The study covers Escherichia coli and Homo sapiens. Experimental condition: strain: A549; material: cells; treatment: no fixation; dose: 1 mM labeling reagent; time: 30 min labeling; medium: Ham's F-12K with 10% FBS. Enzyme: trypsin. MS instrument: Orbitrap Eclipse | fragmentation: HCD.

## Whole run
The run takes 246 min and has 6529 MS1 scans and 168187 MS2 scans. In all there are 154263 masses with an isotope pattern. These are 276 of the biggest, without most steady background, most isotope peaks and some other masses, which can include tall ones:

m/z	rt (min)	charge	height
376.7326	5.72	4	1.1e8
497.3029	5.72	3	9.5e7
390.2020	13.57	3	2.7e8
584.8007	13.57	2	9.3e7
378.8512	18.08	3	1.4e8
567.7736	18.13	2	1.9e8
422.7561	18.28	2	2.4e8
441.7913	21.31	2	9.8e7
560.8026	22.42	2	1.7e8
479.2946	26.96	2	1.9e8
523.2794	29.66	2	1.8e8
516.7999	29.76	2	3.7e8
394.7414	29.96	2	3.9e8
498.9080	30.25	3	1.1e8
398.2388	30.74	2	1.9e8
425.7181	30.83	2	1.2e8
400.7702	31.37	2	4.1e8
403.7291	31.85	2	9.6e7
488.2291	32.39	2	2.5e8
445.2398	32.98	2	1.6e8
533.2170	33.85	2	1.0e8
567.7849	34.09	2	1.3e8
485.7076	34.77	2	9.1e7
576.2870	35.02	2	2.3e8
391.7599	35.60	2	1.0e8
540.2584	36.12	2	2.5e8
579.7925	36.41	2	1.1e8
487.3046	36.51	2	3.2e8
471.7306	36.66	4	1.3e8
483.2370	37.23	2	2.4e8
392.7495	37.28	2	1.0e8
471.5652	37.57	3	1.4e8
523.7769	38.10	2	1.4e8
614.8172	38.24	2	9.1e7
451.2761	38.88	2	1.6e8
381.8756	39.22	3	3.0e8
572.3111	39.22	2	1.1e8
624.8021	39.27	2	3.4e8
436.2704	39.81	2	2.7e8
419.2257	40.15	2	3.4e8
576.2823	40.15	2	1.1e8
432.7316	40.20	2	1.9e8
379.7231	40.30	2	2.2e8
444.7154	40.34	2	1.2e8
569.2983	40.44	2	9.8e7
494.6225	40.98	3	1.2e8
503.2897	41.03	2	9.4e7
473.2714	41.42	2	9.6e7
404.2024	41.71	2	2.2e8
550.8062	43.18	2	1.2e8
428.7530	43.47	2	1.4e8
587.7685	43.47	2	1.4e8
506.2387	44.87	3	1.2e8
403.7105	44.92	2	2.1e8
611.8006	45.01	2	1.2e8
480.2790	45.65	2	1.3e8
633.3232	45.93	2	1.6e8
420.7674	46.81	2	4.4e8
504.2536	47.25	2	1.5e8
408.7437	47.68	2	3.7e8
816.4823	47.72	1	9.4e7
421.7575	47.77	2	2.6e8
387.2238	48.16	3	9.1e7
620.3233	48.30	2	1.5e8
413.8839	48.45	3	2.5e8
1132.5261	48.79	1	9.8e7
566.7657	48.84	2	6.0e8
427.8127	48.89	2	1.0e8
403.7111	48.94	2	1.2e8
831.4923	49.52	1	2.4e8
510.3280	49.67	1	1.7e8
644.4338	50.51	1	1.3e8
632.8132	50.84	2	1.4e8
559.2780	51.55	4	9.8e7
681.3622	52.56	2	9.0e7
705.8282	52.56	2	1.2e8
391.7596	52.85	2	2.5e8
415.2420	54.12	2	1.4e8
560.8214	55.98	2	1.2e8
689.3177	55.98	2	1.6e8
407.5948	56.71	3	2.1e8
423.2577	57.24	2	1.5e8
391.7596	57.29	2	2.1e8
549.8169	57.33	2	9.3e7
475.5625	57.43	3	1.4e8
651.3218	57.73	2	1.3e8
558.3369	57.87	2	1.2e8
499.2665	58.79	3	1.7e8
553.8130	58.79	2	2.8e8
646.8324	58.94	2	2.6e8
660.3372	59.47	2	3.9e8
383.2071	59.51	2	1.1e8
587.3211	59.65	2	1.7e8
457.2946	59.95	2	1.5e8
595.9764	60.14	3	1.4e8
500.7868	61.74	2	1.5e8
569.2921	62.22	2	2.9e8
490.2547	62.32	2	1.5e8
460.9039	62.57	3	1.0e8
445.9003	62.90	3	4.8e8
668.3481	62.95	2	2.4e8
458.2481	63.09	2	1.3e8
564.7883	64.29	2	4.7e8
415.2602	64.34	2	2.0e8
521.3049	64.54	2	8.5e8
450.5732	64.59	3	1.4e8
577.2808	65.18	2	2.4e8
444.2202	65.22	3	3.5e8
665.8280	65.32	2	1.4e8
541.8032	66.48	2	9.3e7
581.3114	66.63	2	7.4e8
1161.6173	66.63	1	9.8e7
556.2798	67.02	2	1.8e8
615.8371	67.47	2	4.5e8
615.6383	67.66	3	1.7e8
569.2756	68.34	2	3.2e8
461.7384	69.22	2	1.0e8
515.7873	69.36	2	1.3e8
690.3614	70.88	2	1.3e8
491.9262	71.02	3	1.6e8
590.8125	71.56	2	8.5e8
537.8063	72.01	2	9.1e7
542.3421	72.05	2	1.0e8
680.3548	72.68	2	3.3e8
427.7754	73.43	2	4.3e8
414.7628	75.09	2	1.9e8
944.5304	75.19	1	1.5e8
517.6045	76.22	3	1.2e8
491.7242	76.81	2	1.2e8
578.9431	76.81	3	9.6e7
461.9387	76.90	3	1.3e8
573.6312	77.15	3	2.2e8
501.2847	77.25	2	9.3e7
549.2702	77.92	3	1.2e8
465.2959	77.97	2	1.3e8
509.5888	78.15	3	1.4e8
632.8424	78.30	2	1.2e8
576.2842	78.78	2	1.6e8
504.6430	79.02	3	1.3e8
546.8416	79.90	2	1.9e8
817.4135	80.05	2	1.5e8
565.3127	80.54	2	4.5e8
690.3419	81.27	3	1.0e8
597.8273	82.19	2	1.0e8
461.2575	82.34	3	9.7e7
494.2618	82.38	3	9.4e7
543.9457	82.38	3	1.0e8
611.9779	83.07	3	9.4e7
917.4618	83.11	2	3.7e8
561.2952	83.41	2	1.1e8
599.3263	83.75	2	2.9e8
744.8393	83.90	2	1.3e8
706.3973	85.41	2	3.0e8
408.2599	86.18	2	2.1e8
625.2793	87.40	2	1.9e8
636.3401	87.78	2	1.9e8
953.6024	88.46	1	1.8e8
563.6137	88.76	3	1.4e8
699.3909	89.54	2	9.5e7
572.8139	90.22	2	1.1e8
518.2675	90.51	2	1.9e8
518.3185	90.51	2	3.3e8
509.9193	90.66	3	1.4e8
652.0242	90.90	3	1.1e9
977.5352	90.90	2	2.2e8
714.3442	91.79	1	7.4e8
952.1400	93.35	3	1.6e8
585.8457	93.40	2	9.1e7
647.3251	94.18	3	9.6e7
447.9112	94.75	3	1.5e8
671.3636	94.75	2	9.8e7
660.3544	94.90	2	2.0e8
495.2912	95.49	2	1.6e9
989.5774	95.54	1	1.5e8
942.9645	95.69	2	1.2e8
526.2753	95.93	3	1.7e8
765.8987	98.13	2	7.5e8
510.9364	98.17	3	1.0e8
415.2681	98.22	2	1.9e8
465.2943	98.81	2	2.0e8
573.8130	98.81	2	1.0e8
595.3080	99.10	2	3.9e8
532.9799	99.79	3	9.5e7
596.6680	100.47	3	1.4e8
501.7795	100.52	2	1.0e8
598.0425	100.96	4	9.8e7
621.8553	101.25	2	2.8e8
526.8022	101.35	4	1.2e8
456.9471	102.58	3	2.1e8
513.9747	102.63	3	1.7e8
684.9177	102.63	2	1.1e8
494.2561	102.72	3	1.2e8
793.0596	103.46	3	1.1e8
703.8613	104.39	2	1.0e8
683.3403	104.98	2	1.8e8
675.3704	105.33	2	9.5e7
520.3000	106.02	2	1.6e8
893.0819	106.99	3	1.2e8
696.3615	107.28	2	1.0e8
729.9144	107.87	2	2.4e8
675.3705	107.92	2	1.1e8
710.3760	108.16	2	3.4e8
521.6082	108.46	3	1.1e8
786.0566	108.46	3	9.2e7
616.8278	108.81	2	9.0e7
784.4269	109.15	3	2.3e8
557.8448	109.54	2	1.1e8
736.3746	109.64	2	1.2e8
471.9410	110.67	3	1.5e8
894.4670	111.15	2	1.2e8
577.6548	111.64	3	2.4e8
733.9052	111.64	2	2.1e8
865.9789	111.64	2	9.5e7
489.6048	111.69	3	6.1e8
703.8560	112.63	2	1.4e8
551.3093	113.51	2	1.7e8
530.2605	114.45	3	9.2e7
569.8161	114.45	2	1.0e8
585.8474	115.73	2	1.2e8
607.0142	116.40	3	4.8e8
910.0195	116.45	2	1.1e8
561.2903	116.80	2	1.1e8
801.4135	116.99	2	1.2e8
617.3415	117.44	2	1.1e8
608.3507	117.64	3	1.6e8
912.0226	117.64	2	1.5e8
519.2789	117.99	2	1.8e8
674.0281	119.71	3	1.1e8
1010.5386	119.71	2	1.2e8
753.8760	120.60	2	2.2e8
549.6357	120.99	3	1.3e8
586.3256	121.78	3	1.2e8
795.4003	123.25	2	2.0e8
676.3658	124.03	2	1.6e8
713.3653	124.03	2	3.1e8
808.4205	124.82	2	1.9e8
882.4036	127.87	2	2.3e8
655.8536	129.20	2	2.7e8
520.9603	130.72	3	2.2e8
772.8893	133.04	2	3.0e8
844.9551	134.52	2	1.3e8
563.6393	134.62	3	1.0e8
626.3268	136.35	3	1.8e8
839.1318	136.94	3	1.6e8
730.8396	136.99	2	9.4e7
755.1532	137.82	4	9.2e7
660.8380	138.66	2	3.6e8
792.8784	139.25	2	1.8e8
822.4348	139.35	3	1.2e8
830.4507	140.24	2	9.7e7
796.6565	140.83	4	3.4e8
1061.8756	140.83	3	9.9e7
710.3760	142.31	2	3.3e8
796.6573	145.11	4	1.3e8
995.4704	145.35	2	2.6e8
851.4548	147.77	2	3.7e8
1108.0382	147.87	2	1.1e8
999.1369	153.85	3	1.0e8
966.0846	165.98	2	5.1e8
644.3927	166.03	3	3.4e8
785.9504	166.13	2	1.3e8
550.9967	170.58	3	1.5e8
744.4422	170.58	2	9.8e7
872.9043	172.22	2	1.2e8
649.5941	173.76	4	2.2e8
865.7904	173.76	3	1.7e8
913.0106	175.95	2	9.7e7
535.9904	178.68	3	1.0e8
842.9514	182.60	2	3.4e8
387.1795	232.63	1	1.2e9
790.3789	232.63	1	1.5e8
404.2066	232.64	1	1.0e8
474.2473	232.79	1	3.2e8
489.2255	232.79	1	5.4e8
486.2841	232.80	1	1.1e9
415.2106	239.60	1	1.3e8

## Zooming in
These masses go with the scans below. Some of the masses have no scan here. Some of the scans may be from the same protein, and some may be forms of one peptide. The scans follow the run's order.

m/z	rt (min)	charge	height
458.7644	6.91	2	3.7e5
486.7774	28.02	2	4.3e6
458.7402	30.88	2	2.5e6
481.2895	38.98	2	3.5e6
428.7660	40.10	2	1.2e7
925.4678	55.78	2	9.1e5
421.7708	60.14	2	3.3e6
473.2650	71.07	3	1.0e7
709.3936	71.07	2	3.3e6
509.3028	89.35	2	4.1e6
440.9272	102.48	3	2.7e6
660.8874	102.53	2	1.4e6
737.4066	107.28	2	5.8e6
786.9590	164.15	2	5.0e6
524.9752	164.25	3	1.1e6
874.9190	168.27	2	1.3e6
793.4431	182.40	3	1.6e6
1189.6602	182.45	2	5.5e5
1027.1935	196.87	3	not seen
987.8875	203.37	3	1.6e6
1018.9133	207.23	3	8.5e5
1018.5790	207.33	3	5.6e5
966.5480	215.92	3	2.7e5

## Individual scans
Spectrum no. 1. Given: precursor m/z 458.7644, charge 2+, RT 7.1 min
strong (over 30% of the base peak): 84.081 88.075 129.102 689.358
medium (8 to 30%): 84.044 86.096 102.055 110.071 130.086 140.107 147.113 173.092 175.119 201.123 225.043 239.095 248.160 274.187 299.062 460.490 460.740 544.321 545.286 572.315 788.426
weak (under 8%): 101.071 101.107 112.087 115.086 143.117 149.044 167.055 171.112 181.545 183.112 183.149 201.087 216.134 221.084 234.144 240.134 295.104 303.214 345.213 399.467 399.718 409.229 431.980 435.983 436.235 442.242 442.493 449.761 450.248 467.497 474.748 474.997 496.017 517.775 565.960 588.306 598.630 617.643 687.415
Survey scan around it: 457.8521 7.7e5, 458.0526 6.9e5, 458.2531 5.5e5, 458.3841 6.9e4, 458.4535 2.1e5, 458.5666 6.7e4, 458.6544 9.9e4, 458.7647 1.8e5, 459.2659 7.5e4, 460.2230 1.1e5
Shortlist:
#1 KVTAQDVR (fair, 70%)
#2 KVSAQEVR (speculative, 25%)
Another sequence also explains some of the peaks.
Labelled peaks under the best match: [(175.12, "y(1)"), (274.19, "y(2)"), (588.31, "y(5)"), (689.36, "y(6)"), (788.43, "y(7)"), (101.11, "a(1)"), (449.76, "parent-H2O++"), (450.25, "parent-NH3++"), (84.04, "imm. Q-NH3"), (84.08, "imm. K-NH3"), (101.07, "imm. Q"), (112.09, "imm. R-NH3")]

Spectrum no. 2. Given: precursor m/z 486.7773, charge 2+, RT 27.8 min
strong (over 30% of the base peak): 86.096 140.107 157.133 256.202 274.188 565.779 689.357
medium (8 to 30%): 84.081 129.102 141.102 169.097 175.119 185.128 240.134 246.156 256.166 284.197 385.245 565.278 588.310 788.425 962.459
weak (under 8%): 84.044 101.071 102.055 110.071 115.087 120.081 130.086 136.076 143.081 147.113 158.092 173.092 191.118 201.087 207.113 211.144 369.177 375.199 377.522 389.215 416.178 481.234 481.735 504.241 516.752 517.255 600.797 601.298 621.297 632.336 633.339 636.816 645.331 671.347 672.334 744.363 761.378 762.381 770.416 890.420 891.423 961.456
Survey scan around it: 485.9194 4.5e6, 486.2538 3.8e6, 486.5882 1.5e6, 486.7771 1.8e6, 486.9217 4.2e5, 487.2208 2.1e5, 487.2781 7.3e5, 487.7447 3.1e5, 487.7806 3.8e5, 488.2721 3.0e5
Shortlist:
#1 K[Propionyl]VTAQDVR (good, 85%)
#2 other (speculative, 15%)
Labelled peaks: [(175.12, "y(1)"), (274.19, "y(2)"), (389.22, "y(3)"), (588.31, "y(5)"), (689.36, "y(6)"), (788.43, "y(7)"), (284.20, "b(2)"), (385.25, "b(3)"), (158.09, "y(1)-NH3"), (671.35, "y(6)-H2O"), (672.33, "y(6)-NH3"), (770.42, "y(7)-H2O"), (157.13, "a(1)"), (256.20, "a(2)"), (173.09, "internal-TA"), (416.18, "internal-TAQD"), (84.04, "imm. Q-NH3"), (101.07, "imm. Q")]

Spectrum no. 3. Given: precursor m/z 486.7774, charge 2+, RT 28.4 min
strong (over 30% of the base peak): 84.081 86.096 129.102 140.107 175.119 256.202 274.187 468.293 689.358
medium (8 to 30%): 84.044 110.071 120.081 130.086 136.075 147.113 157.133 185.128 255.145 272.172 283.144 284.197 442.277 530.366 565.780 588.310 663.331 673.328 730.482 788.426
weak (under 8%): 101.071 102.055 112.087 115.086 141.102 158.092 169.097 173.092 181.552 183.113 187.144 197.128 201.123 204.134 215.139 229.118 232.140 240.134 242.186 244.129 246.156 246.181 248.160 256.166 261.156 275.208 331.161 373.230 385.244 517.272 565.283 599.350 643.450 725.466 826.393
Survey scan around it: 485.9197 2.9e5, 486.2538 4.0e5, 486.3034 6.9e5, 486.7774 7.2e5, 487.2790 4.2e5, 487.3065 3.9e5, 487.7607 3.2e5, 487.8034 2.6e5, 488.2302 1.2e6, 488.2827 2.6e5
The same precursor as scan 2. Shared peaks include scan 2's b(2), b(3), y(1), y(2), y(5), y(6) and y(7).
Shortlist:
#1 K[Propionyl]VTAQDVR (good, 85%)
#2 other (speculative, 15%)
Labelled peaks: [(175.12, "y(1)"), (274.19, "y(2)"), (517.27, "y(4)"), (588.31, "y(5)"), (689.36, "y(6)"), (788.43, "y(7)"), (284.20, "b(2)"), (385.24, "b(3)"), (158.09, "y(1)-NH3"), (157.13, "a(1)"), (256.20, "a(2)"), (84.04, "imm. Q-NH3"), (101.07, "imm. Q"), (112.09, "imm. R-NH3")]

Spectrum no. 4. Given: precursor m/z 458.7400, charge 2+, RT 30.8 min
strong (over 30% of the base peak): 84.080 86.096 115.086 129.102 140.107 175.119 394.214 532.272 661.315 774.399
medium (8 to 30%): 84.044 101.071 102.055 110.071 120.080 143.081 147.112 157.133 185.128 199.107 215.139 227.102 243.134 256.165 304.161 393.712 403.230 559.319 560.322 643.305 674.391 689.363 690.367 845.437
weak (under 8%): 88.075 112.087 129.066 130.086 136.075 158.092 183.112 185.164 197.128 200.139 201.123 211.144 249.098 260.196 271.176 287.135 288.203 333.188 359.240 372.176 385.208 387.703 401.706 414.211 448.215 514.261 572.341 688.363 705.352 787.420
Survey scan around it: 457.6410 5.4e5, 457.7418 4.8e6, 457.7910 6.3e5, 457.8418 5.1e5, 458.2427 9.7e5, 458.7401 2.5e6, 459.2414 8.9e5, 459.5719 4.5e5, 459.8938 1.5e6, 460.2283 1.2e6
Shortlist:
#1 AALEEVER (good, 90%)
Labelled peaks: [(175.12, "y(1)"), (304.16, "y(2)"), (403.23, "y(3)"), (532.27, "y(4)"), (661.32, "y(5)"), (774.40, "y(6)"), (387.70, "y(6)++"), (845.44, "y(7)"), (143.08, "b(2)"), (256.17, "b(3)"), (385.21, "b(4)"), (158.09, "y(1)-NH3"), (287.14, "y(2)-NH3"), (514.26, "y(4)-H2O"), (643.31, "y(5)-H2O"), (115.09, "a(2)"), (157.13, "internal-AL-CO"), (185.13, "internal-AL"), (215.14, "internal-LE-CO"), (243.13, "internal-LE"), (372.18, "internal-LEE"), (84.04, "imm. E-H2O"), (86.10, "imm. L/I"), (102.06, "imm. E"), (112.09, "imm. R-NH3")]

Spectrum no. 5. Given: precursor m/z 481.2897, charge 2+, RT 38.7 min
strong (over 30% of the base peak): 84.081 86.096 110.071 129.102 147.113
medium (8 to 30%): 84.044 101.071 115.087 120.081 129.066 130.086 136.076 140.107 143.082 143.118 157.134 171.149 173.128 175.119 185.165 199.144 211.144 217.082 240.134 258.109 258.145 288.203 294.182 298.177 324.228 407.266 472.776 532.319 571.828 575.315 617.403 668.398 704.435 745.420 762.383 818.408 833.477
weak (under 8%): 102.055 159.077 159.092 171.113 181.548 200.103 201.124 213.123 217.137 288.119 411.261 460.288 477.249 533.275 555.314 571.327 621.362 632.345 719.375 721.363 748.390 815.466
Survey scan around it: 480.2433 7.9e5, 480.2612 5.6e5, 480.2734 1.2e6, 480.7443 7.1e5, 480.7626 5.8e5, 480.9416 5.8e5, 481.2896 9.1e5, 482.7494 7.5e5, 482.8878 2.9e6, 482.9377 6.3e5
Shortlist:
#1 KESPLLFK (firm, 99%)
Labelled peaks: [(147.11, "y(1)"), (294.18, "y(2)"), (407.27, "y(3)"), (617.40, "y(5)"), (704.44, "y(6)"), (833.48, "y(7)"), (258.15, "b(2)"), (555.31, "b(5)"), (668.40, "b(6)"), (815.47, "b(7)"), (129.10, "y(1)-H2O"), (130.09, "y(1)-NH3"), (240.13, "b(2)-H2O"), (472.78, "parent-NH3++"), (298.18, "internal-SPL"), (324.23, "internal-PLL"), (411.26, "internal-SPLL"), (84.04, "imm. E-H2O"), (84.08, "imm. K-NH3"), (86.10, "imm. L/I"), (102.06, "imm. E"), (120.08, "imm. F")]

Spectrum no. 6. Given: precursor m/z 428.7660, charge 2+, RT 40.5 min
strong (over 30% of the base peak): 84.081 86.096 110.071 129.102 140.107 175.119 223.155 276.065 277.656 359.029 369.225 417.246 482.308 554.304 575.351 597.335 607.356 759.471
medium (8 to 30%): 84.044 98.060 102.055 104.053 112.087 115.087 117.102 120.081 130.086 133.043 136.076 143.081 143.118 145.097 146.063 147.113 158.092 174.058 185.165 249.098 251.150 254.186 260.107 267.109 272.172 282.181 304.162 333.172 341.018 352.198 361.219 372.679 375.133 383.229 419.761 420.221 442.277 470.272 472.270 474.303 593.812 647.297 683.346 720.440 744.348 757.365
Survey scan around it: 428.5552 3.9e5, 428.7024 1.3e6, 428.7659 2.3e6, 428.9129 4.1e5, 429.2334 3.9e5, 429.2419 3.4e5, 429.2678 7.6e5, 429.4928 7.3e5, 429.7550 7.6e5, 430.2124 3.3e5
Shortlist:
#1 PK[Propionyl]TISVR (good, 90%)
Labelled peaks: [(175.12, "y(1)"), (361.22, "y(3)"), (474.30, "y(4)"), (575.35, "y(5)"), (759.47, "y(6)"), (282.18, "b(2)"), (383.23, "b(3)"), (158.09, "y(1)-NH3"), (254.19, "a(2)"), (419.76, "parent-H2O++"), (86.10, "imm. L/I"), (112.09, "imm. R-NH3")]

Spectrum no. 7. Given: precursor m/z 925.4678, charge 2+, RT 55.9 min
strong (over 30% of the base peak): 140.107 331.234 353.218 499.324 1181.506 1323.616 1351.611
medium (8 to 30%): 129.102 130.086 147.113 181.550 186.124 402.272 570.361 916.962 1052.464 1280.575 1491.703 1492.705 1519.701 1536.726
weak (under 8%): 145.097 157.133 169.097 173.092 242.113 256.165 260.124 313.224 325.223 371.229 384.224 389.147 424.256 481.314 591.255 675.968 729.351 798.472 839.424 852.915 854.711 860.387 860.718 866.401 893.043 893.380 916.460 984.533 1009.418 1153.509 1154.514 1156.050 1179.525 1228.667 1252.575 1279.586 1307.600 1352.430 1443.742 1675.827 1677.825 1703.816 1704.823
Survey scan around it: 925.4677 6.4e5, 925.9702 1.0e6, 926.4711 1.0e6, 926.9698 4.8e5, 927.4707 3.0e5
Shortlist:
#1 SFTAADSKDEEVKVAPR (tentative, 45%)
#2 other (tentative, 55%)
Labelled peaks: [(798.47, "y(7)"), (1443.74, "y(13)"), (1052.46, "b(10)"), (1181.51, "b(11)"), (591.26, "b(11)++"), (1280.58, "b(12)"), (1675.83, "b(16)"), (1153.51, "a(11)"), (1252.58, "a(12)"), (916.46, "parent-H2O++"), (916.96, "parent-NH3++")]

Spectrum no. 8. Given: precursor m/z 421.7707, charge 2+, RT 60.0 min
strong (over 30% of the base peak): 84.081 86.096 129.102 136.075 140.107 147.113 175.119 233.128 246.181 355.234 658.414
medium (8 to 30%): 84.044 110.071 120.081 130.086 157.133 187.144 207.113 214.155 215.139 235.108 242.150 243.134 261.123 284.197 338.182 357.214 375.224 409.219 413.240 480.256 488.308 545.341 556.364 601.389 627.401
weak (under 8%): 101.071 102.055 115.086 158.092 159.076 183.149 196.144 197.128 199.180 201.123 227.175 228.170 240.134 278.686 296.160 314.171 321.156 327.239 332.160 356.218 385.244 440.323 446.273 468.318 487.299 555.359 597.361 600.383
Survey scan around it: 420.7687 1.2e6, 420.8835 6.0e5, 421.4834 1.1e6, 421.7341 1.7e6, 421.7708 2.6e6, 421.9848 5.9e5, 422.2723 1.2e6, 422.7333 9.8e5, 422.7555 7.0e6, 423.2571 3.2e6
Shortlist:
#1 K[Propionyl]GLIEVK (fair, 75%)
#2 [Propionyl]-KGLIEVK (speculative, 15%)
The site of the modification is ambiguous.
Labelled peaks under the best match: [(147.11, "y(1)"), (246.18, "y(2)"), (375.22, "y(3)"), (488.31, "y(4)"), (601.39, "y(5)"), (658.41, "y(6)"), (242.15, "b(2)"), (355.23, "b(3)"), (468.32, "b(4)"), (597.36, "b(5)"), (129.10, "y(1)-H2O"), (130.09, "y(1)-NH3"), (228.17, "y(2)-H2O"), (357.21, "y(3)-H2O"), (157.13, "a(1)"), (214.16, "a(2)"), (327.24, "a(3)"), (440.32, "a(4)"), (284.20, "internal-GLI"), (356.22, "internal-LIE"), (413.24, "internal-GLIE"), (84.04, "imm. E-H2O"), (84.08, "imm. K-NH3"), (86.10, "imm. L/I"), (102.06, "imm. E")]

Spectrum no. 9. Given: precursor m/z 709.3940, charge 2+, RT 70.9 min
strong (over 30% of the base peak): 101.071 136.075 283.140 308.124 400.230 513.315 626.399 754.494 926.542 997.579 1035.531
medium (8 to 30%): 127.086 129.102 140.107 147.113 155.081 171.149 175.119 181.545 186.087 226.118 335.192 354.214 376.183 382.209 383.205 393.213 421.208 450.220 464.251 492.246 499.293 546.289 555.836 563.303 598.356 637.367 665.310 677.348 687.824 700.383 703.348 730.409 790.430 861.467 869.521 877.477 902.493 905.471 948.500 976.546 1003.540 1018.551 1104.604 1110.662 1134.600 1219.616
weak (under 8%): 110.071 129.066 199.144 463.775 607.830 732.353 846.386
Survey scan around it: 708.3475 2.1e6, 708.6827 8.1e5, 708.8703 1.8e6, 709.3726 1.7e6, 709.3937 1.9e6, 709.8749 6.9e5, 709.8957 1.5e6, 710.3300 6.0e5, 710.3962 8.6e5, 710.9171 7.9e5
Shortlist:
#1 SGYLAGDKLLPQR (firm, 99%)
Labelled peaks: [(175.12, "y(1)"), (400.23, "y(3)"), (513.32, "y(4)"), (626.40, "y(5)"), (754.49, "y(6)"), (869.52, "y(7)"), (926.54, "y(8)"), (463.78, "y(8)++"), (997.58, "y(9)"), (499.29, "y(9)++"), (1110.66, "y(10)"), (555.84, "y(10)++"), (637.37, "y(11)++"), (308.12, "b(3)"), (421.21, "b(4)"), (492.25, "b(5)"), (905.47, "b(9)"), (1018.55, "b(10)"), (383.21, "y(3)-NH3"), (393.21, "a(4)"), (464.25, "a(5)"), (877.48, "a(9)"), (700.38, "parent-H2O++"), (129.07, "internal-AG"), (226.12, "internal-PQ"), (101.07, "imm. Q"), (136.08, "imm. Y")]
Probably co-isolated: GPQVSSALNLDTSK (2+, m/z 708.87): y(1) 147.11, b(2) 155.08, b(3) 283.14, y(3) 335.19, b(4) 382.21, y(4) 450.22, y(5) 563.30, y(6) 677.35, y(7) 790.43, y(8) 861.47, y(9) 948.50, y(10) 1035.53, y(11) 1134.60

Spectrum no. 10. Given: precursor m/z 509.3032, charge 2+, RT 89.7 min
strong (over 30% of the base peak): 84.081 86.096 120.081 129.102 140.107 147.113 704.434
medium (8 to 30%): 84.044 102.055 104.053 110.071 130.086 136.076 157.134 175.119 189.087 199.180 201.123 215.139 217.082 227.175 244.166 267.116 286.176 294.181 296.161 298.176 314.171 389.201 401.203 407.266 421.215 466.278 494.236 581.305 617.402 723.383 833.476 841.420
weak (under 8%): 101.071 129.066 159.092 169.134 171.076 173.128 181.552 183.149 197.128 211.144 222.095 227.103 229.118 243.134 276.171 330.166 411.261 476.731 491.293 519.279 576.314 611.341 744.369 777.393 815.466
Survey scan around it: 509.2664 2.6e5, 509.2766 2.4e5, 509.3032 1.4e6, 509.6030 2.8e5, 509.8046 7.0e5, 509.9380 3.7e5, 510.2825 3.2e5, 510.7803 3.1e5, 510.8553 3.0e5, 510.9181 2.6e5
Against scan 5, the neutral mass is about 56.03 Da heavier. The peaks in common include that scan's y(1), y(2), y(3), y(5), y(6) and y(7). Shifted by that mass: that scan's b(2) to 314.17, b(5) to 611.34.
Shortlist:
#1 K[Propionyl]ESPLLFK (fair, 75%)
#2 [Propionyl]-KESPLLFK (speculative, 10%)
The site of the modification is ambiguous.
Labelled peaks under the best match: [(147.11, "y(1)"), (294.18, "y(2)"), (407.27, "y(3)"), (617.40, "y(5)"), (704.43, "y(6)"), (833.48, "y(7)"), (314.17, "b(2)"), (401.20, "b(3)"), (611.34, "b(5)"), (129.10, "y(1)-H2O"), (130.09, "y(1)-NH3"), (276.17, "y(2)-H2O"), (815.47, "y(7)-H2O"), (296.16, "b(2)-H2O"), (157.13, "a(1)"), (286.18, "a(2)"), (298.18, "internal-SPL"), (411.26, "internal-SPLL"), (84.04, "imm. E-H2O"), (84.08, "imm. K-NH3"), (86.10, "imm. L/I"), (102.06, "imm. E"), (120.08, "imm. F")]

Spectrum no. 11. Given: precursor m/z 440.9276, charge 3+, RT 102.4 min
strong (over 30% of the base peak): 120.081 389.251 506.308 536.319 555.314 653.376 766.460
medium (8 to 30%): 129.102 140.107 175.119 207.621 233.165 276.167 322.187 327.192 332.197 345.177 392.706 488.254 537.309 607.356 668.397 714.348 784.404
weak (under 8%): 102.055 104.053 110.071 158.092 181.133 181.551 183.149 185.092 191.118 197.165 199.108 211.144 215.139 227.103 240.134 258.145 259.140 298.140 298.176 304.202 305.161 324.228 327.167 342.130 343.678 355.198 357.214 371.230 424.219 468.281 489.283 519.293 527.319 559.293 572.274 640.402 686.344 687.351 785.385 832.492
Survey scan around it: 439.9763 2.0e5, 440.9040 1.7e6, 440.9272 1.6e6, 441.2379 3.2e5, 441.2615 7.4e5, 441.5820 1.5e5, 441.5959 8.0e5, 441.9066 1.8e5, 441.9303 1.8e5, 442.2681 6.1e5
Compared with scan 5, this peptide measures about 359.20 Da heavier. The peaks in common include that scan's b(2), b(5) and b(6). Shifted by that mass: scan 5's y(1) to 506.31 (y(3) here), y(2) to 653.38 (y(4) here), y(3) to 766.46 (y(5) here).
Shortlist:
#1 KESPLLFK[Propionyl]FR (good, 90%)
Labelled peaks: [(175.12, "y(1)"), (322.19, "y(2)"), (506.31, "y(3)"), (653.38, "y(4)"), (327.19, "y(4)++"), (766.46, "y(5)"), (258.15, "b(2)"), (345.18, "b(3)"), (555.31, "b(5)"), (668.40, "b(6)"), (158.09, "y(1)-NH3"), (305.16, "y(2)-NH3"), (489.28, "y(3)-NH3"), (240.13, "b(2)-H2O"), (327.17, "b(3)-H2O"), (424.22, "b(4)-H2O"), (537.31, "b(5)-H2O"), (527.32, "a(5)"), (640.40, "a(6)"), (183.15, "internal-PL-CO"), (185.09, "internal-SP"), (211.14, "internal-PL"), (298.18, "internal-SPL"), (304.20, "internal-FK[Propionyl]-CO"), (324.23, "internal-PLL"), (332.20, "internal-FK[Propionyl]"), (102.06, "imm. E"), (120.08, "imm. F")]

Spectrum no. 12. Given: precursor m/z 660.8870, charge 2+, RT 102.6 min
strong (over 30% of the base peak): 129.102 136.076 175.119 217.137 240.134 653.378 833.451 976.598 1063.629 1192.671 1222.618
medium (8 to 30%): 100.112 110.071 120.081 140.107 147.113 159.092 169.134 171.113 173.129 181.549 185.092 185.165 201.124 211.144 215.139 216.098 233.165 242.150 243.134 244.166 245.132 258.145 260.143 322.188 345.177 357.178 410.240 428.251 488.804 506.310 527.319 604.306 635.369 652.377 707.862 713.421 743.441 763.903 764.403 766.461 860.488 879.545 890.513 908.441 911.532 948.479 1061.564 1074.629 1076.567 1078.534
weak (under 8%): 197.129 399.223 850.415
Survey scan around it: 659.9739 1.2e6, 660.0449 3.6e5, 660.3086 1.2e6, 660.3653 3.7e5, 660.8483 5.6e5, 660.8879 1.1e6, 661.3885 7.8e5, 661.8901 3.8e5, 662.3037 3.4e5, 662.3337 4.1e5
The same neutral mass as scan 11, at another charge and at about the same time. Shared peaks include that scan's b(2), b(3), y(1), y(2), y(3), y(4) and y(5).
Shortlist:
#1 KESPLLFK[Propionyl]FR (good, 90%)
Labelled peaks: [(175.12, "y(1)"), (322.19, "y(2)"), (506.31, "y(3)"), (653.38, "y(4)"), (766.46, "y(5)"), (879.55, "y(6)"), (976.60, "y(7)"), (488.80, "y(7)++"), (1063.63, "y(8)"), (1192.67, "y(9)"), (258.15, "b(2)"), (345.18, "b(3)"), (635.37, "y(4)-H2O"), (240.13, "b(2)-H2O"), (652.38, "parent-NH3++"), (120.08, "imm. F")]

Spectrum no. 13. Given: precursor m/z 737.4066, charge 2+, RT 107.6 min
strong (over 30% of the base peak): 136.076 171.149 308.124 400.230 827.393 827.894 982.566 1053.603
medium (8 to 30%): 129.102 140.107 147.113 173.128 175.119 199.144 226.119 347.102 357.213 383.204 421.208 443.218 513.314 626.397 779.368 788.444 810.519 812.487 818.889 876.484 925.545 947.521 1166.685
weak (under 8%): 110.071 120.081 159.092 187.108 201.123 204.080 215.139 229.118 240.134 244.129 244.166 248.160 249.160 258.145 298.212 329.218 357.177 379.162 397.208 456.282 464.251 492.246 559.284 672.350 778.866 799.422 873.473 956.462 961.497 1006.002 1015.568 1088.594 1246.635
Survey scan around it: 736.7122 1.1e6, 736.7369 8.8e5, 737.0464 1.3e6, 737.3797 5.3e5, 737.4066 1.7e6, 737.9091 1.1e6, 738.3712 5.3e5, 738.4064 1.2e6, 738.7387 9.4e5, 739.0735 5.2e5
Relative to scan 9, this peptide measures about 56.03 Da heavier. The peaks in common include that scan's b(3), b(4), b(5), y(1), y(3), y(4) and y(5). Moved by the same mass: that scan's b(9) to 961.50, y(6) to 810.52, y(7) to 925.55, y(8) to 982.57, y(9) to 1053.60.
Shortlist:
#1 SGYLAGDK[Propionyl]LLPQR (good, 90%)
Labelled peaks: [(175.12, "y(1)"), (400.23, "y(3)"), (513.31, "y(4)"), (626.40, "y(5)"), (810.52, "y(6)"), (925.55, "y(7)"), (982.57, "y(8)"), (1053.60, "y(9)"), (1166.69, "y(10)"), (308.12, "b(3)"), (421.21, "b(4)"), (492.25, "b(5)"), (961.50, "b(9)"), (383.20, "y(3)-NH3"), (464.25, "a(5)"), (226.12, "internal-PQ"), (298.21, "internal-K[Propionyl]L"), (357.18, "internal-GDK[Propionyl]"), (136.08, "imm. Y")]

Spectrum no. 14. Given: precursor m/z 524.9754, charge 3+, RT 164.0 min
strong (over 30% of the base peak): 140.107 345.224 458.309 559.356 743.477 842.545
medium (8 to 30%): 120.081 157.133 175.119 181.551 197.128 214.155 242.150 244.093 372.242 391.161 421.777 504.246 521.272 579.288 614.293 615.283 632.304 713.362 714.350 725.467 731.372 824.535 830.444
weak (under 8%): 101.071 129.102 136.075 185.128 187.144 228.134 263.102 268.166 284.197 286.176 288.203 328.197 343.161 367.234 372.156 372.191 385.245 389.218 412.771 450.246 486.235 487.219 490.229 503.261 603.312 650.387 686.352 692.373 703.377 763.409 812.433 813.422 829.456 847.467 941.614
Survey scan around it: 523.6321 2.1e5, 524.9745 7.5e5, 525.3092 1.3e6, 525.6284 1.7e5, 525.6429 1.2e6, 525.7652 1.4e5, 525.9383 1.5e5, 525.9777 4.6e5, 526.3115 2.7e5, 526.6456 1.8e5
Shortlist:
#1 QLFDQVVK[Propionyl]TIGLR (good, 90%)
Labelled peaks: [(175.12, "y(1)"), (288.20, "y(2)"), (345.22, "y(3)"), (458.31, "y(4)"), (559.36, "y(5)"), (743.48, "y(6)"), (372.24, "y(6)++"), (842.55, "y(7)"), (421.78, "y(7)++"), (941.61, "y(8)"), (242.15, "b(2)"), (389.22, "b(3)"), (504.25, "b(4)"), (632.30, "b(5)"), (731.37, "b(6)"), (830.44, "b(7)"), (328.20, "y(3)-NH3"), (725.47, "y(6)-H2O"), (824.54, "y(7)-H2O"), (412.77, "y(7)-H2O++"), (372.19, "b(3)-NH3"), (486.24, "b(4)-H2O"), (487.22, "b(4)-NH3"), (614.29, "b(5)-H2O"), (615.28, "b(5)-NH3"), (713.36, "b(6)-H2O"), (714.35, "b(6)-NH3"), (812.43, "b(7)-H2O"), (101.07, "a(1)"), (214.16, "a(2)"), (703.38, "a(6)"), (228.13, "internal-QV"), (244.09, "internal-DQ"), (263.10, "internal-FD"), (268.17, "internal-K[Propionyl]T-H2O"), (284.20, "internal-VK[Propionyl]"), (286.18, "internal-K[Propionyl]T"), (343.16, "internal-DQV"), (367.23, "internal-VK[Propionyl]T-H2O"), (385.25, "internal-VK[Propionyl]T"), (391.16, "internal-FDQ"), (490.23, "internal-FDQV"), (120.08, "imm. F")]

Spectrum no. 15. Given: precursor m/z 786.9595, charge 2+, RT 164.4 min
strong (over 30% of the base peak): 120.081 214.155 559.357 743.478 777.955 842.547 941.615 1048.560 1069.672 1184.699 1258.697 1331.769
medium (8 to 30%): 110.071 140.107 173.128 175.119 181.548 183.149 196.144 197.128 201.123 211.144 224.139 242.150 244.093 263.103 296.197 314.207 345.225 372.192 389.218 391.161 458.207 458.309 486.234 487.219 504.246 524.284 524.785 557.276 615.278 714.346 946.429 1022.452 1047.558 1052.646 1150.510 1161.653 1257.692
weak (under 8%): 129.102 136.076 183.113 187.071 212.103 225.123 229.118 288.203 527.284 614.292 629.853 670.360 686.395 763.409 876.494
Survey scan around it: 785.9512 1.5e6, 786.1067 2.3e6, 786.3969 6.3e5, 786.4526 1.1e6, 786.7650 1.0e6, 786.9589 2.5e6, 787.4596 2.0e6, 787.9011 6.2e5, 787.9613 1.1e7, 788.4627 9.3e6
The same neutral mass as scan 14, at another charge and at about the same time. Recurring here: scan 14's y(1), y(2), y(3), y(4), y(5), y(6), y(7) and y(8).
Shortlist:
#1 QLFDQVVK[Propionyl]TIGLR (good, 90%)
Labelled peaks: [(175.12, "y(1)"), (288.20, "y(2)"), (345.23, "y(3)"), (458.31, "y(4)"), (559.36, "y(5)"), (743.48, "y(6)"), (842.55, "y(7)"), (941.62, "y(8)"), (1069.67, "y(9)"), (1184.70, "y(10)"), (1331.77, "y(11)"), (242.15, "b(2)"), (389.22, "b(3)"), (504.25, "b(4)"), (1052.65, "y(9)-NH3"), (224.14, "b(2)-H2O"), (225.12, "b(2)-NH3"), (372.19, "b(3)-NH3"), (486.23, "b(4)-H2O"), (487.22, "b(4)-NH3"), (614.29, "b(5)-H2O"), (615.28, "b(5)-NH3"), (714.35, "b(6)-NH3"), (214.16, "a(2)"), (777.96, "parent-H2O++"), (244.09, "internal-DQ"), (263.10, "internal-FD"), (391.16, "internal-FDQ"), (120.08, "imm. F")]

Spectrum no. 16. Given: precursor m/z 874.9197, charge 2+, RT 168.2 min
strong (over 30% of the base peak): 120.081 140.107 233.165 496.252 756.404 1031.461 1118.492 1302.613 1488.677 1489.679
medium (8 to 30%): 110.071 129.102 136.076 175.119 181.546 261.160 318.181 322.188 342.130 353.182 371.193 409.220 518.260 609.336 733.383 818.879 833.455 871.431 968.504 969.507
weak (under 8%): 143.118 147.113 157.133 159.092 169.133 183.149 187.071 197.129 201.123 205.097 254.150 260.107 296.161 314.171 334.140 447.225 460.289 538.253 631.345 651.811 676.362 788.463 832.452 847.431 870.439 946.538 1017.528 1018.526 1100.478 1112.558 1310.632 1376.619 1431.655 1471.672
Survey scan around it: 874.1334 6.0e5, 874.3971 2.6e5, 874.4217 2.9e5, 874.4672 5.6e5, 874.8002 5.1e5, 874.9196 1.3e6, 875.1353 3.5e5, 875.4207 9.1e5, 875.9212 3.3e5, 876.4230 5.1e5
Shortlist:
#1 LFGEK[Propionyl]SC[Carbamidomethyl]DFLSSFR (good, 90%)
Labelled peaks: [(175.12, "y(1)"), (322.19, "y(2)"), (409.22, "y(3)"), (496.25, "y(4)"), (609.34, "y(5)"), (756.40, "y(6)"), (871.43, "y(7)"), (1031.46, "y(8)"), (1118.49, "y(9)"), (1302.61, "y(10)"), (651.81, "y(10)++"), (1431.66, "y(11)"), (1488.68, "y(12)"), (261.16, "b(2)"), (318.18, "b(3)"), (447.23, "b(4)"), (631.35, "b(5)"), (1100.48, "y(9)-H2O"), (233.17, "a(2)"), (187.07, "internal-GE"), (201.12, "internal-LS"), (205.10, "internal-FG"), (296.16, "internal-EK[Propionyl]-H2O"), (314.17, "internal-EK[Propionyl]"), (334.14, "internal-FGE"), (353.18, "internal-GEK[Propionyl]-H2O"), (371.19, "internal-GEK[Propionyl]"), (518.26, "internal-FGEK[Propionyl]"), (120.08, "imm. F"), (1489.68, "y(12) isotope")]

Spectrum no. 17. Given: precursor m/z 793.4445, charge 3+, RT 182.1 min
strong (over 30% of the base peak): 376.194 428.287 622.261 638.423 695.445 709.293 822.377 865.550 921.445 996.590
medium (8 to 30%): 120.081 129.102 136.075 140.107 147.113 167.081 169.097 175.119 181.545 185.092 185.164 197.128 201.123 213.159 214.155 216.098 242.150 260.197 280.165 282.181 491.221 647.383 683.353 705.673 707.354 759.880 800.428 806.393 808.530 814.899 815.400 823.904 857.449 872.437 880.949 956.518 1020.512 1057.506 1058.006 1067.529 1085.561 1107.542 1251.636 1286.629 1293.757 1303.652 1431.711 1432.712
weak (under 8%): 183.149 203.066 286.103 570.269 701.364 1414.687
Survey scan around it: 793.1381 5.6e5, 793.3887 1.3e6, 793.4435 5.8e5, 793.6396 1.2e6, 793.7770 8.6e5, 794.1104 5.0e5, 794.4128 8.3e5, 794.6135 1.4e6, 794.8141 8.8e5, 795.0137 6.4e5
Shortlist:
#1 IVSWSQVGVEPSIMGIGPIPAIK (firm, 99%)
Labelled peaks: [(147.11, "y(1)"), (260.20, "y(2)"), (428.29, "y(4)"), (638.42, "y(6)"), (695.45, "y(7)"), (808.53, "y(8)"), (865.55, "y(9)"), (996.59, "y(10)"), (1293.76, "y(13)"), (647.38, "y(13)++"), (213.16, "b(2)"), (701.36, "b(6)"), (800.43, "b(7)"), (857.45, "b(8)"), (956.52, "b(9)"), (1085.56, "b(10)"), (129.10, "y(1)-H2O"), (282.18, "b(3)-H2O"), (683.35, "b(6)-H2O"), (1251.64, "b(12)-H2O"), (185.16, "a(2)"), (167.08, "internal-PS-H2O"), (169.10, "internal-PA"), (185.09, "internal-PS"), (201.12, "internal-SI"), (216.10, "internal-SQ")]
Probably co-isolated: QLYEEEIRELQSQISDTSVVLSMDNSR (4+, m/z 793.14): y(1) 175.12, b(2) 242.15, y(3) 376.19, y(4) 491.22, y(5) 622.26, y(6) 709.29, y(7) 822.38, y(8) 921.45, y(9) 1020.51, y(10) 1107.54, b(10) 1303.65, b(11) 1431.71

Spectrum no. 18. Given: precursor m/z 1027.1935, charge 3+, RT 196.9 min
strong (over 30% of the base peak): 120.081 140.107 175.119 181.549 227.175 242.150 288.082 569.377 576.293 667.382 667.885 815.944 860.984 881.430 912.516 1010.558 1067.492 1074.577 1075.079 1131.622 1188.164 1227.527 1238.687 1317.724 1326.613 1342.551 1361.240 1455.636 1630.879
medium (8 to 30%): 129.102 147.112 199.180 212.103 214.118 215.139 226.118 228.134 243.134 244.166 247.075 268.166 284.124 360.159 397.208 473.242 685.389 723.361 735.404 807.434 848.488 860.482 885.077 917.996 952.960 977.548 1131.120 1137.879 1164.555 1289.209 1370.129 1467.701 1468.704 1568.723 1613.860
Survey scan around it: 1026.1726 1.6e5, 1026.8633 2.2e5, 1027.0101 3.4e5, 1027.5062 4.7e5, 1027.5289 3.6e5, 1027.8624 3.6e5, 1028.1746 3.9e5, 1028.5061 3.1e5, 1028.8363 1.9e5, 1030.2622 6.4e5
Shortlist: no peptide assigned

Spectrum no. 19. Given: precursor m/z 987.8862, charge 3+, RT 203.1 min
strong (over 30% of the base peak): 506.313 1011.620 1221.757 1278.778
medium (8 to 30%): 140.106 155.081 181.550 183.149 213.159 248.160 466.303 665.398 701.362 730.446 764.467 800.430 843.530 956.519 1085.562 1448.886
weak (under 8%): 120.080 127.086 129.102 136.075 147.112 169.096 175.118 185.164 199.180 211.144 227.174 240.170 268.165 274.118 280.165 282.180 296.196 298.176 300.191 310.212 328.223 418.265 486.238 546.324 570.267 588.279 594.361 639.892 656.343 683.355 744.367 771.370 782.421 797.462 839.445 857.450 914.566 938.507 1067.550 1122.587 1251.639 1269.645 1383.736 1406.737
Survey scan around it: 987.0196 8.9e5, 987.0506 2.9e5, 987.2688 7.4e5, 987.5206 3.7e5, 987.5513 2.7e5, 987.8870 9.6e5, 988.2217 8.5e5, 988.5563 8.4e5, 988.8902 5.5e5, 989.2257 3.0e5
Relative to scan 17, the neutral mass is about 583.33 Da heavier. Recurring here: that scan's b(2), b(6), b(7), b(8), b(9), b(10) and y(1). Shifted by that mass: that scan's y(2) to 843.53 (y(7) here), y(4) to 1011.62 (y(9) here), y(6) to 1221.76 (y(11) here), y(7) to 1278.78 (y(12) here), y(9) to 1448.89 (y(14) here).
Shortlist:
#1 IVSWSQVGVEPSIMGIGPIPAIK[Propionyl]QAVTK (good, 90%)
Labelled peaks: [(147.11, "y(1)"), (248.16, "y(2)"), (418.27, "y(4)"), (546.32, "y(5)"), (730.45, "y(6)"), (843.53, "y(7)"), (914.57, "y(8)"), (1011.62, "y(9)"), (506.31, "y(9)++"), (1221.76, "y(11)"), (1278.78, "y(12)"), (639.89, "y(12)++"), (1448.89, "y(14)"), (213.16, "b(2)"), (300.19, "b(3)"), (701.36, "b(6)"), (800.43, "b(7)"), (857.45, "b(8)"), (956.52, "b(9)"), (1085.56, "b(10)"), (1269.65, "b(12)"), (129.10, "y(1)-H2O"), (282.18, "b(3)-H2O"), (683.36, "b(6)-H2O"), (782.42, "b(7)-H2O"), (839.45, "b(8)-H2O"), (938.51, "b(9)-H2O"), (1067.55, "b(10)-H2O"), (1251.64, "b(12)-H2O"), (185.16, "a(2)"), (127.09, "internal-GP-CO"), (155.08, "internal-GP"), (169.10, "internal-PA"), (183.15, "internal-PI-CO"), (211.14, "internal-PI"), (268.17, "internal-IGP"), (274.12, "internal-SW"), (280.17, "internal-PSI-H2O"), (298.18, "internal-PSI"), (466.30, "internal-PAIK[Propionyl]"), (486.24, "internal-PSIMG"), (594.36, "internal-PAIK[Propionyl]Q"), (665.40, "internal-PAIK[Propionyl]QA")]

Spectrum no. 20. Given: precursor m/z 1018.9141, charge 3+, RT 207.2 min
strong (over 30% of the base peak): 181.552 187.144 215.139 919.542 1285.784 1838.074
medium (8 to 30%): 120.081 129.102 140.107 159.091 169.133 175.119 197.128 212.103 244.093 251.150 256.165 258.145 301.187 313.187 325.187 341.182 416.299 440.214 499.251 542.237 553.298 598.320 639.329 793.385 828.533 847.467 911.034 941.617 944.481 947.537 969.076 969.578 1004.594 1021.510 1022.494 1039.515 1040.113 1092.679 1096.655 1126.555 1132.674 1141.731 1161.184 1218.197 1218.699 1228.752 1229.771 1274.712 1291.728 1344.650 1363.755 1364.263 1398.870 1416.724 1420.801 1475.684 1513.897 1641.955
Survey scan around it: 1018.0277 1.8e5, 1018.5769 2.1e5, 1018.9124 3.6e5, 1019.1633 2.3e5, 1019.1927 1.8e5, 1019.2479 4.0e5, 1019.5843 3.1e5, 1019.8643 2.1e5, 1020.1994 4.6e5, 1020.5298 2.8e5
Shortlist:
#1 TIIGSFN[Deamidated]GALAAVPVQDLGSTVIK[Propionyl]EVLKR via the M+1 peak (good, 90%)
Labelled peaks: [(175.12, "y(1)"), (416.30, "y(3)"), (828.53, "y(6)"), (941.62, "y(7)"), (1141.73, "y(9)"), (1228.75, "y(10)"), (1285.78, "y(11)"), (1398.87, "y(12)"), (1513.90, "y(13)"), (1641.96, "y(14)"), (1838.07, "y(16)"), (919.54, "y(16)++"), (969.08, "y(17)++"), (1004.59, "y(18)++"), (1040.11, "y(19)++"), (1096.66, "y(20)++"), (1218.20, "y(23)++"), (1291.73, "y(24)++"), (1363.76, "y(26)++"), (215.14, "b(2)"), (911.03, "y(16)-NH3++"), (197.13, "b(2)-H2O"), (187.14, "a(2)"), (244.09, "internal-QD"), (256.17, "internal-ALA"), (258.15, "internal-IGS"), (313.19, "internal-GALA"), (325.19, "internal-PVQ"), (440.21, "internal-PVQD"), (553.30, "internal-PVQDL"), (120.08, "imm. F"), (969.58, "y(17)++ isotope"), (1218.70, "y(23)++ isotope"), (1364.26, "y(26)++ isotope")]

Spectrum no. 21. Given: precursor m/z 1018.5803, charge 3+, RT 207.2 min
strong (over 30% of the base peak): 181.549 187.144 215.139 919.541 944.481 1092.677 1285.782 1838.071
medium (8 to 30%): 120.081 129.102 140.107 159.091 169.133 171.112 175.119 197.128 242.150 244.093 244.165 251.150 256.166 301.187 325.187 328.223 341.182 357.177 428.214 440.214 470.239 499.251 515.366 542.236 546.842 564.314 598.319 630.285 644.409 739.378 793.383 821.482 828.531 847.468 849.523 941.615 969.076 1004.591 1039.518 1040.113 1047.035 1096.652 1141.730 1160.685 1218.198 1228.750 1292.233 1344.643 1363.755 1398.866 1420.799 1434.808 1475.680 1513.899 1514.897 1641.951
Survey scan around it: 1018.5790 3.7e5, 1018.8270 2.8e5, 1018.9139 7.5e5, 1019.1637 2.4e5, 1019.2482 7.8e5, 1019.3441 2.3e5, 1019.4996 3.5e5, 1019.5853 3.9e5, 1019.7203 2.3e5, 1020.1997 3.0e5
Shortlist:
#1 TIIGSFN[Deamidated]GALAAVPVQDLGSTVIK[Propionyl]EVLKR (good, 90%)
Labelled peaks: [(175.12, "y(1)"), (515.37, "y(4)"), (644.41, "y(5)"), (828.53, "y(6)"), (941.62, "y(7)"), (1141.73, "y(9)"), (1228.75, "y(10)"), (1285.78, "y(11)"), (1398.87, "y(12)"), (1513.90, "y(13)"), (1641.95, "y(14)"), (821.48, "y(14)++"), (1838.07, "y(16)"), (919.54, "y(16)++"), (969.08, "y(17)++"), (1004.59, "y(18)++"), (1040.11, "y(19)++"), (1096.65, "y(20)++"), (1160.69, "y(22)++"), (1218.20, "y(23)++"), (1363.76, "y(26)++"), (215.14, "b(2)"), (328.22, "b(3)"), (197.13, "b(2)-H2O"), (187.14, "a(2)"), (171.11, "internal-IG"), (242.15, "internal-GAL"), (244.09, "internal-QD"), (256.17, "internal-ALA"), (325.19, "internal-PVQ"), (357.18, "internal-QDL"), (440.21, "internal-PVQD"), (120.08, "imm. F"), (1514.90, "y(13) isotope")]

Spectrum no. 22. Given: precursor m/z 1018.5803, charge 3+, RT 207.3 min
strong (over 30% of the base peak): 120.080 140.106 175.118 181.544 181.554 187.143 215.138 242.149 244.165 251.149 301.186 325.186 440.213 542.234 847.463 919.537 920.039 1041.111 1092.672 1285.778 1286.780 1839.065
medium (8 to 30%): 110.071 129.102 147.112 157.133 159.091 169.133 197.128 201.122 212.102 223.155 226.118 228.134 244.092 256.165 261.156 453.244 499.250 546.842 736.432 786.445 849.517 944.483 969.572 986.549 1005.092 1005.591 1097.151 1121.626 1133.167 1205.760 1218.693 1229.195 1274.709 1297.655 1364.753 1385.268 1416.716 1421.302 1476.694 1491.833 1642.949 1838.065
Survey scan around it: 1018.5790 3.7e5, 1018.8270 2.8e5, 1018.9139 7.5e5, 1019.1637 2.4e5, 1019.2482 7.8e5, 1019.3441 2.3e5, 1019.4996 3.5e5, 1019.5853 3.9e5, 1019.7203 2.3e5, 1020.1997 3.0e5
Shortlist:
#1 TIIGSFNGALAAVPVQDLGSTVIK[Carbamidomethyl]EVLKR (speculative, 20%)
#2 TIIGSFNGALAAVPVQDLGSTVIKEVLK[Carbamidomethyl]R (speculative, 15%)
#3 other (fair, 65%)
The site of the modification is ambiguous.
Labelled peaks under the best match: [(175.12, "y(1)"), (1286.78, "y(11)"), (1642.95, "y(14)"), (1839.07, "y(16)"), (920.04, "y(16)++"), (969.57, "y(17)++"), (1005.09, "y(18)++"), (1097.15, "y(20)++"), (215.14, "b(2)"), (197.13, "b(2)-H2O"), (187.14, "a(2)"), (242.15, "internal-GAL"), (256.17, "internal-ALA"), (325.19, "internal-PVQ"), (440.21, "internal-PVQD"), (120.08, "imm. F"), (1005.59, "y(18)++ isotope")]

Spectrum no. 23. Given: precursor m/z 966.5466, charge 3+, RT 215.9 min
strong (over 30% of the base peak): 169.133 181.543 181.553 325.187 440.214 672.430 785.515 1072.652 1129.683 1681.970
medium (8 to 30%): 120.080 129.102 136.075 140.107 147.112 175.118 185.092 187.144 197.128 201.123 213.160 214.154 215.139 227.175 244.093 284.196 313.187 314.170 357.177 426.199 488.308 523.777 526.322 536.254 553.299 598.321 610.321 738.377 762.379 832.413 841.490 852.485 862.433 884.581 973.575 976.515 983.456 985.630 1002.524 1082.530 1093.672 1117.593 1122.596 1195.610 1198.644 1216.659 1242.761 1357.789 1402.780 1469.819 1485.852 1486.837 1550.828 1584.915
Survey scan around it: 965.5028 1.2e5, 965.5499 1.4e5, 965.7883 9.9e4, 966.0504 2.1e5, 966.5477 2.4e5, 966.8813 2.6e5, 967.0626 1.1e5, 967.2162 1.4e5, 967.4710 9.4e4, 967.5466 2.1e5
Compared with scan 21, this peptide measures about 156.10 Da lighter. The peaks in common include that scan's b(2). Shifted by that mass: scan 21's y(5) to 488.31 (y(4) here), y(6) to 672.43 (y(5) here), y(7) to 785.52 (y(6) here), y(9) to 985.63 (y(8) here), y(10) to 1072.65 (y(9) here).
Shortlist:
#1 TIIGSFN[Deamidated]GALAAVPVQDLGSTVIK[Propionyl]EVLK (good, 90%)
Labelled peaks: [(147.11, "y(1)"), (488.31, "y(4)"), (672.43, "y(5)"), (785.52, "y(6)"), (884.58, "y(7)"), (985.63, "y(8)"), (1072.65, "y(9)"), (1129.68, "y(10)"), (1242.76, "y(11)"), (1357.79, "y(12)"), (1485.85, "y(13)"), (1584.92, "y(14)"), (1681.97, "y(15)"), (841.49, "y(15)++"), (215.14, "b(2)"), (862.43, "b(9)"), (1117.59, "b(12)"), (1216.66, "b(13)"), (129.10, "y(1)-H2O"), (197.13, "b(2)-H2O"), (1198.64, "b(13)-H2O"), (187.14, "a(2)"), (244.09, "internal-N[Deamidated]GA"), (284.20, "internal-IIG"), (313.19, "internal-GALA"), (325.19, "internal-PVQ"), (357.18, "internal-QDL"), (440.21, "internal-PVQD"), (526.32, "internal-VIK[Propionyl]E"), (553.30, "internal-PVQDL"), (610.32, "internal-PVQDLG"), (120.08, "imm. F")]

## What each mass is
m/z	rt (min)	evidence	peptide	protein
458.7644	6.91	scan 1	KVTAQDVR (uncertain)	MSN, if the peptide is right
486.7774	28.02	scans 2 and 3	K[Propionyl]VTAQDVR	MSN
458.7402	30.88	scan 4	AALEEVER	-
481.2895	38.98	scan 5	KESPLLFK	MSN
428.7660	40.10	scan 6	PK[Propionyl]TISVR	MSN
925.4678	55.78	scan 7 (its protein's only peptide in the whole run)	SFTAADSKDEEVKVAPR (only a guess)	SLC66A2, if the peptide is right (rests on one peptide)
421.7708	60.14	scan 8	K[Propionyl]GLIEVK (site uncertain)	ACAT2
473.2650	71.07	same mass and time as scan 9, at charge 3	SGYLAGDKLLPQR	MSN
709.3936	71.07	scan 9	SGYLAGDKLLPQR	MSN
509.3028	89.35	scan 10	K[Propionyl]ESPLLFK (site uncertain)	MSN
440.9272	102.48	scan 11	KESPLLFK[Propionyl]FR	MSN
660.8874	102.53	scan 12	KESPLLFK[Propionyl]FR	MSN
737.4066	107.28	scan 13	SGYLAGDK[Propionyl]LLPQR	MSN
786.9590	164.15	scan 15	QLFDQVVK[Propionyl]TIGLR	MSN (or a close relative)
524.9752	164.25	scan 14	QLFDQVVK[Propionyl]TIGLR	MSN (or a close relative)
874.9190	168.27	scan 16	LFGEK[Propionyl]SC[Carbamidomethyl]DFLSSFR	SERPINB6
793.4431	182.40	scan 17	IVSWSQVGVEPSIMGIGPIPAIK	ACAT2
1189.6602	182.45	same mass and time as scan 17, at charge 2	IVSWSQVGVEPSIMGIGPIPAIK	ACAT2
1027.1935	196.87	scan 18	unlabelled	-
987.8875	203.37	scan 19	IVSWSQVGVEPSIMGIGPIPAIK[Propionyl]QAVTK	ACAT2
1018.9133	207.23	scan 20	TIIGSFN[Deamidated]GALAAVPVQDLGSTVIK[Propionyl]EVLKR via the M+1 peak	ACAT2
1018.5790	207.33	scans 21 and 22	TIIGSFN[Deamidated]GALAAVPVQDLGSTVIK[Propionyl]EVLKR	ACAT2
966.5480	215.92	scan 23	TIIGSFN[Deamidated]GALAAVPVQDLGSTVIK[Propionyl]EVLK	ACAT2

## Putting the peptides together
- Scans 2, 3, 5, 6, 9, 10, 11, 12, 13, 14 and 15: 6 peptides of Moesin (MSN, P26038). These scans cover residues 2-8, 28-40, 64-81 and 144-156 of its 577 residues. 1 of the peptides could also come from a close relative. Scan 1 may belong here too.
- Scans 8, 17, 19, 20, 21 and 23: 5 peptides of Acetyl-CoA acetyltransferase, cytosolic (ACAT2, Q9BWD1). These scans cover residues 16-44, 211-217 and 280-307 of its 397 residues. Scan 22 may belong here too.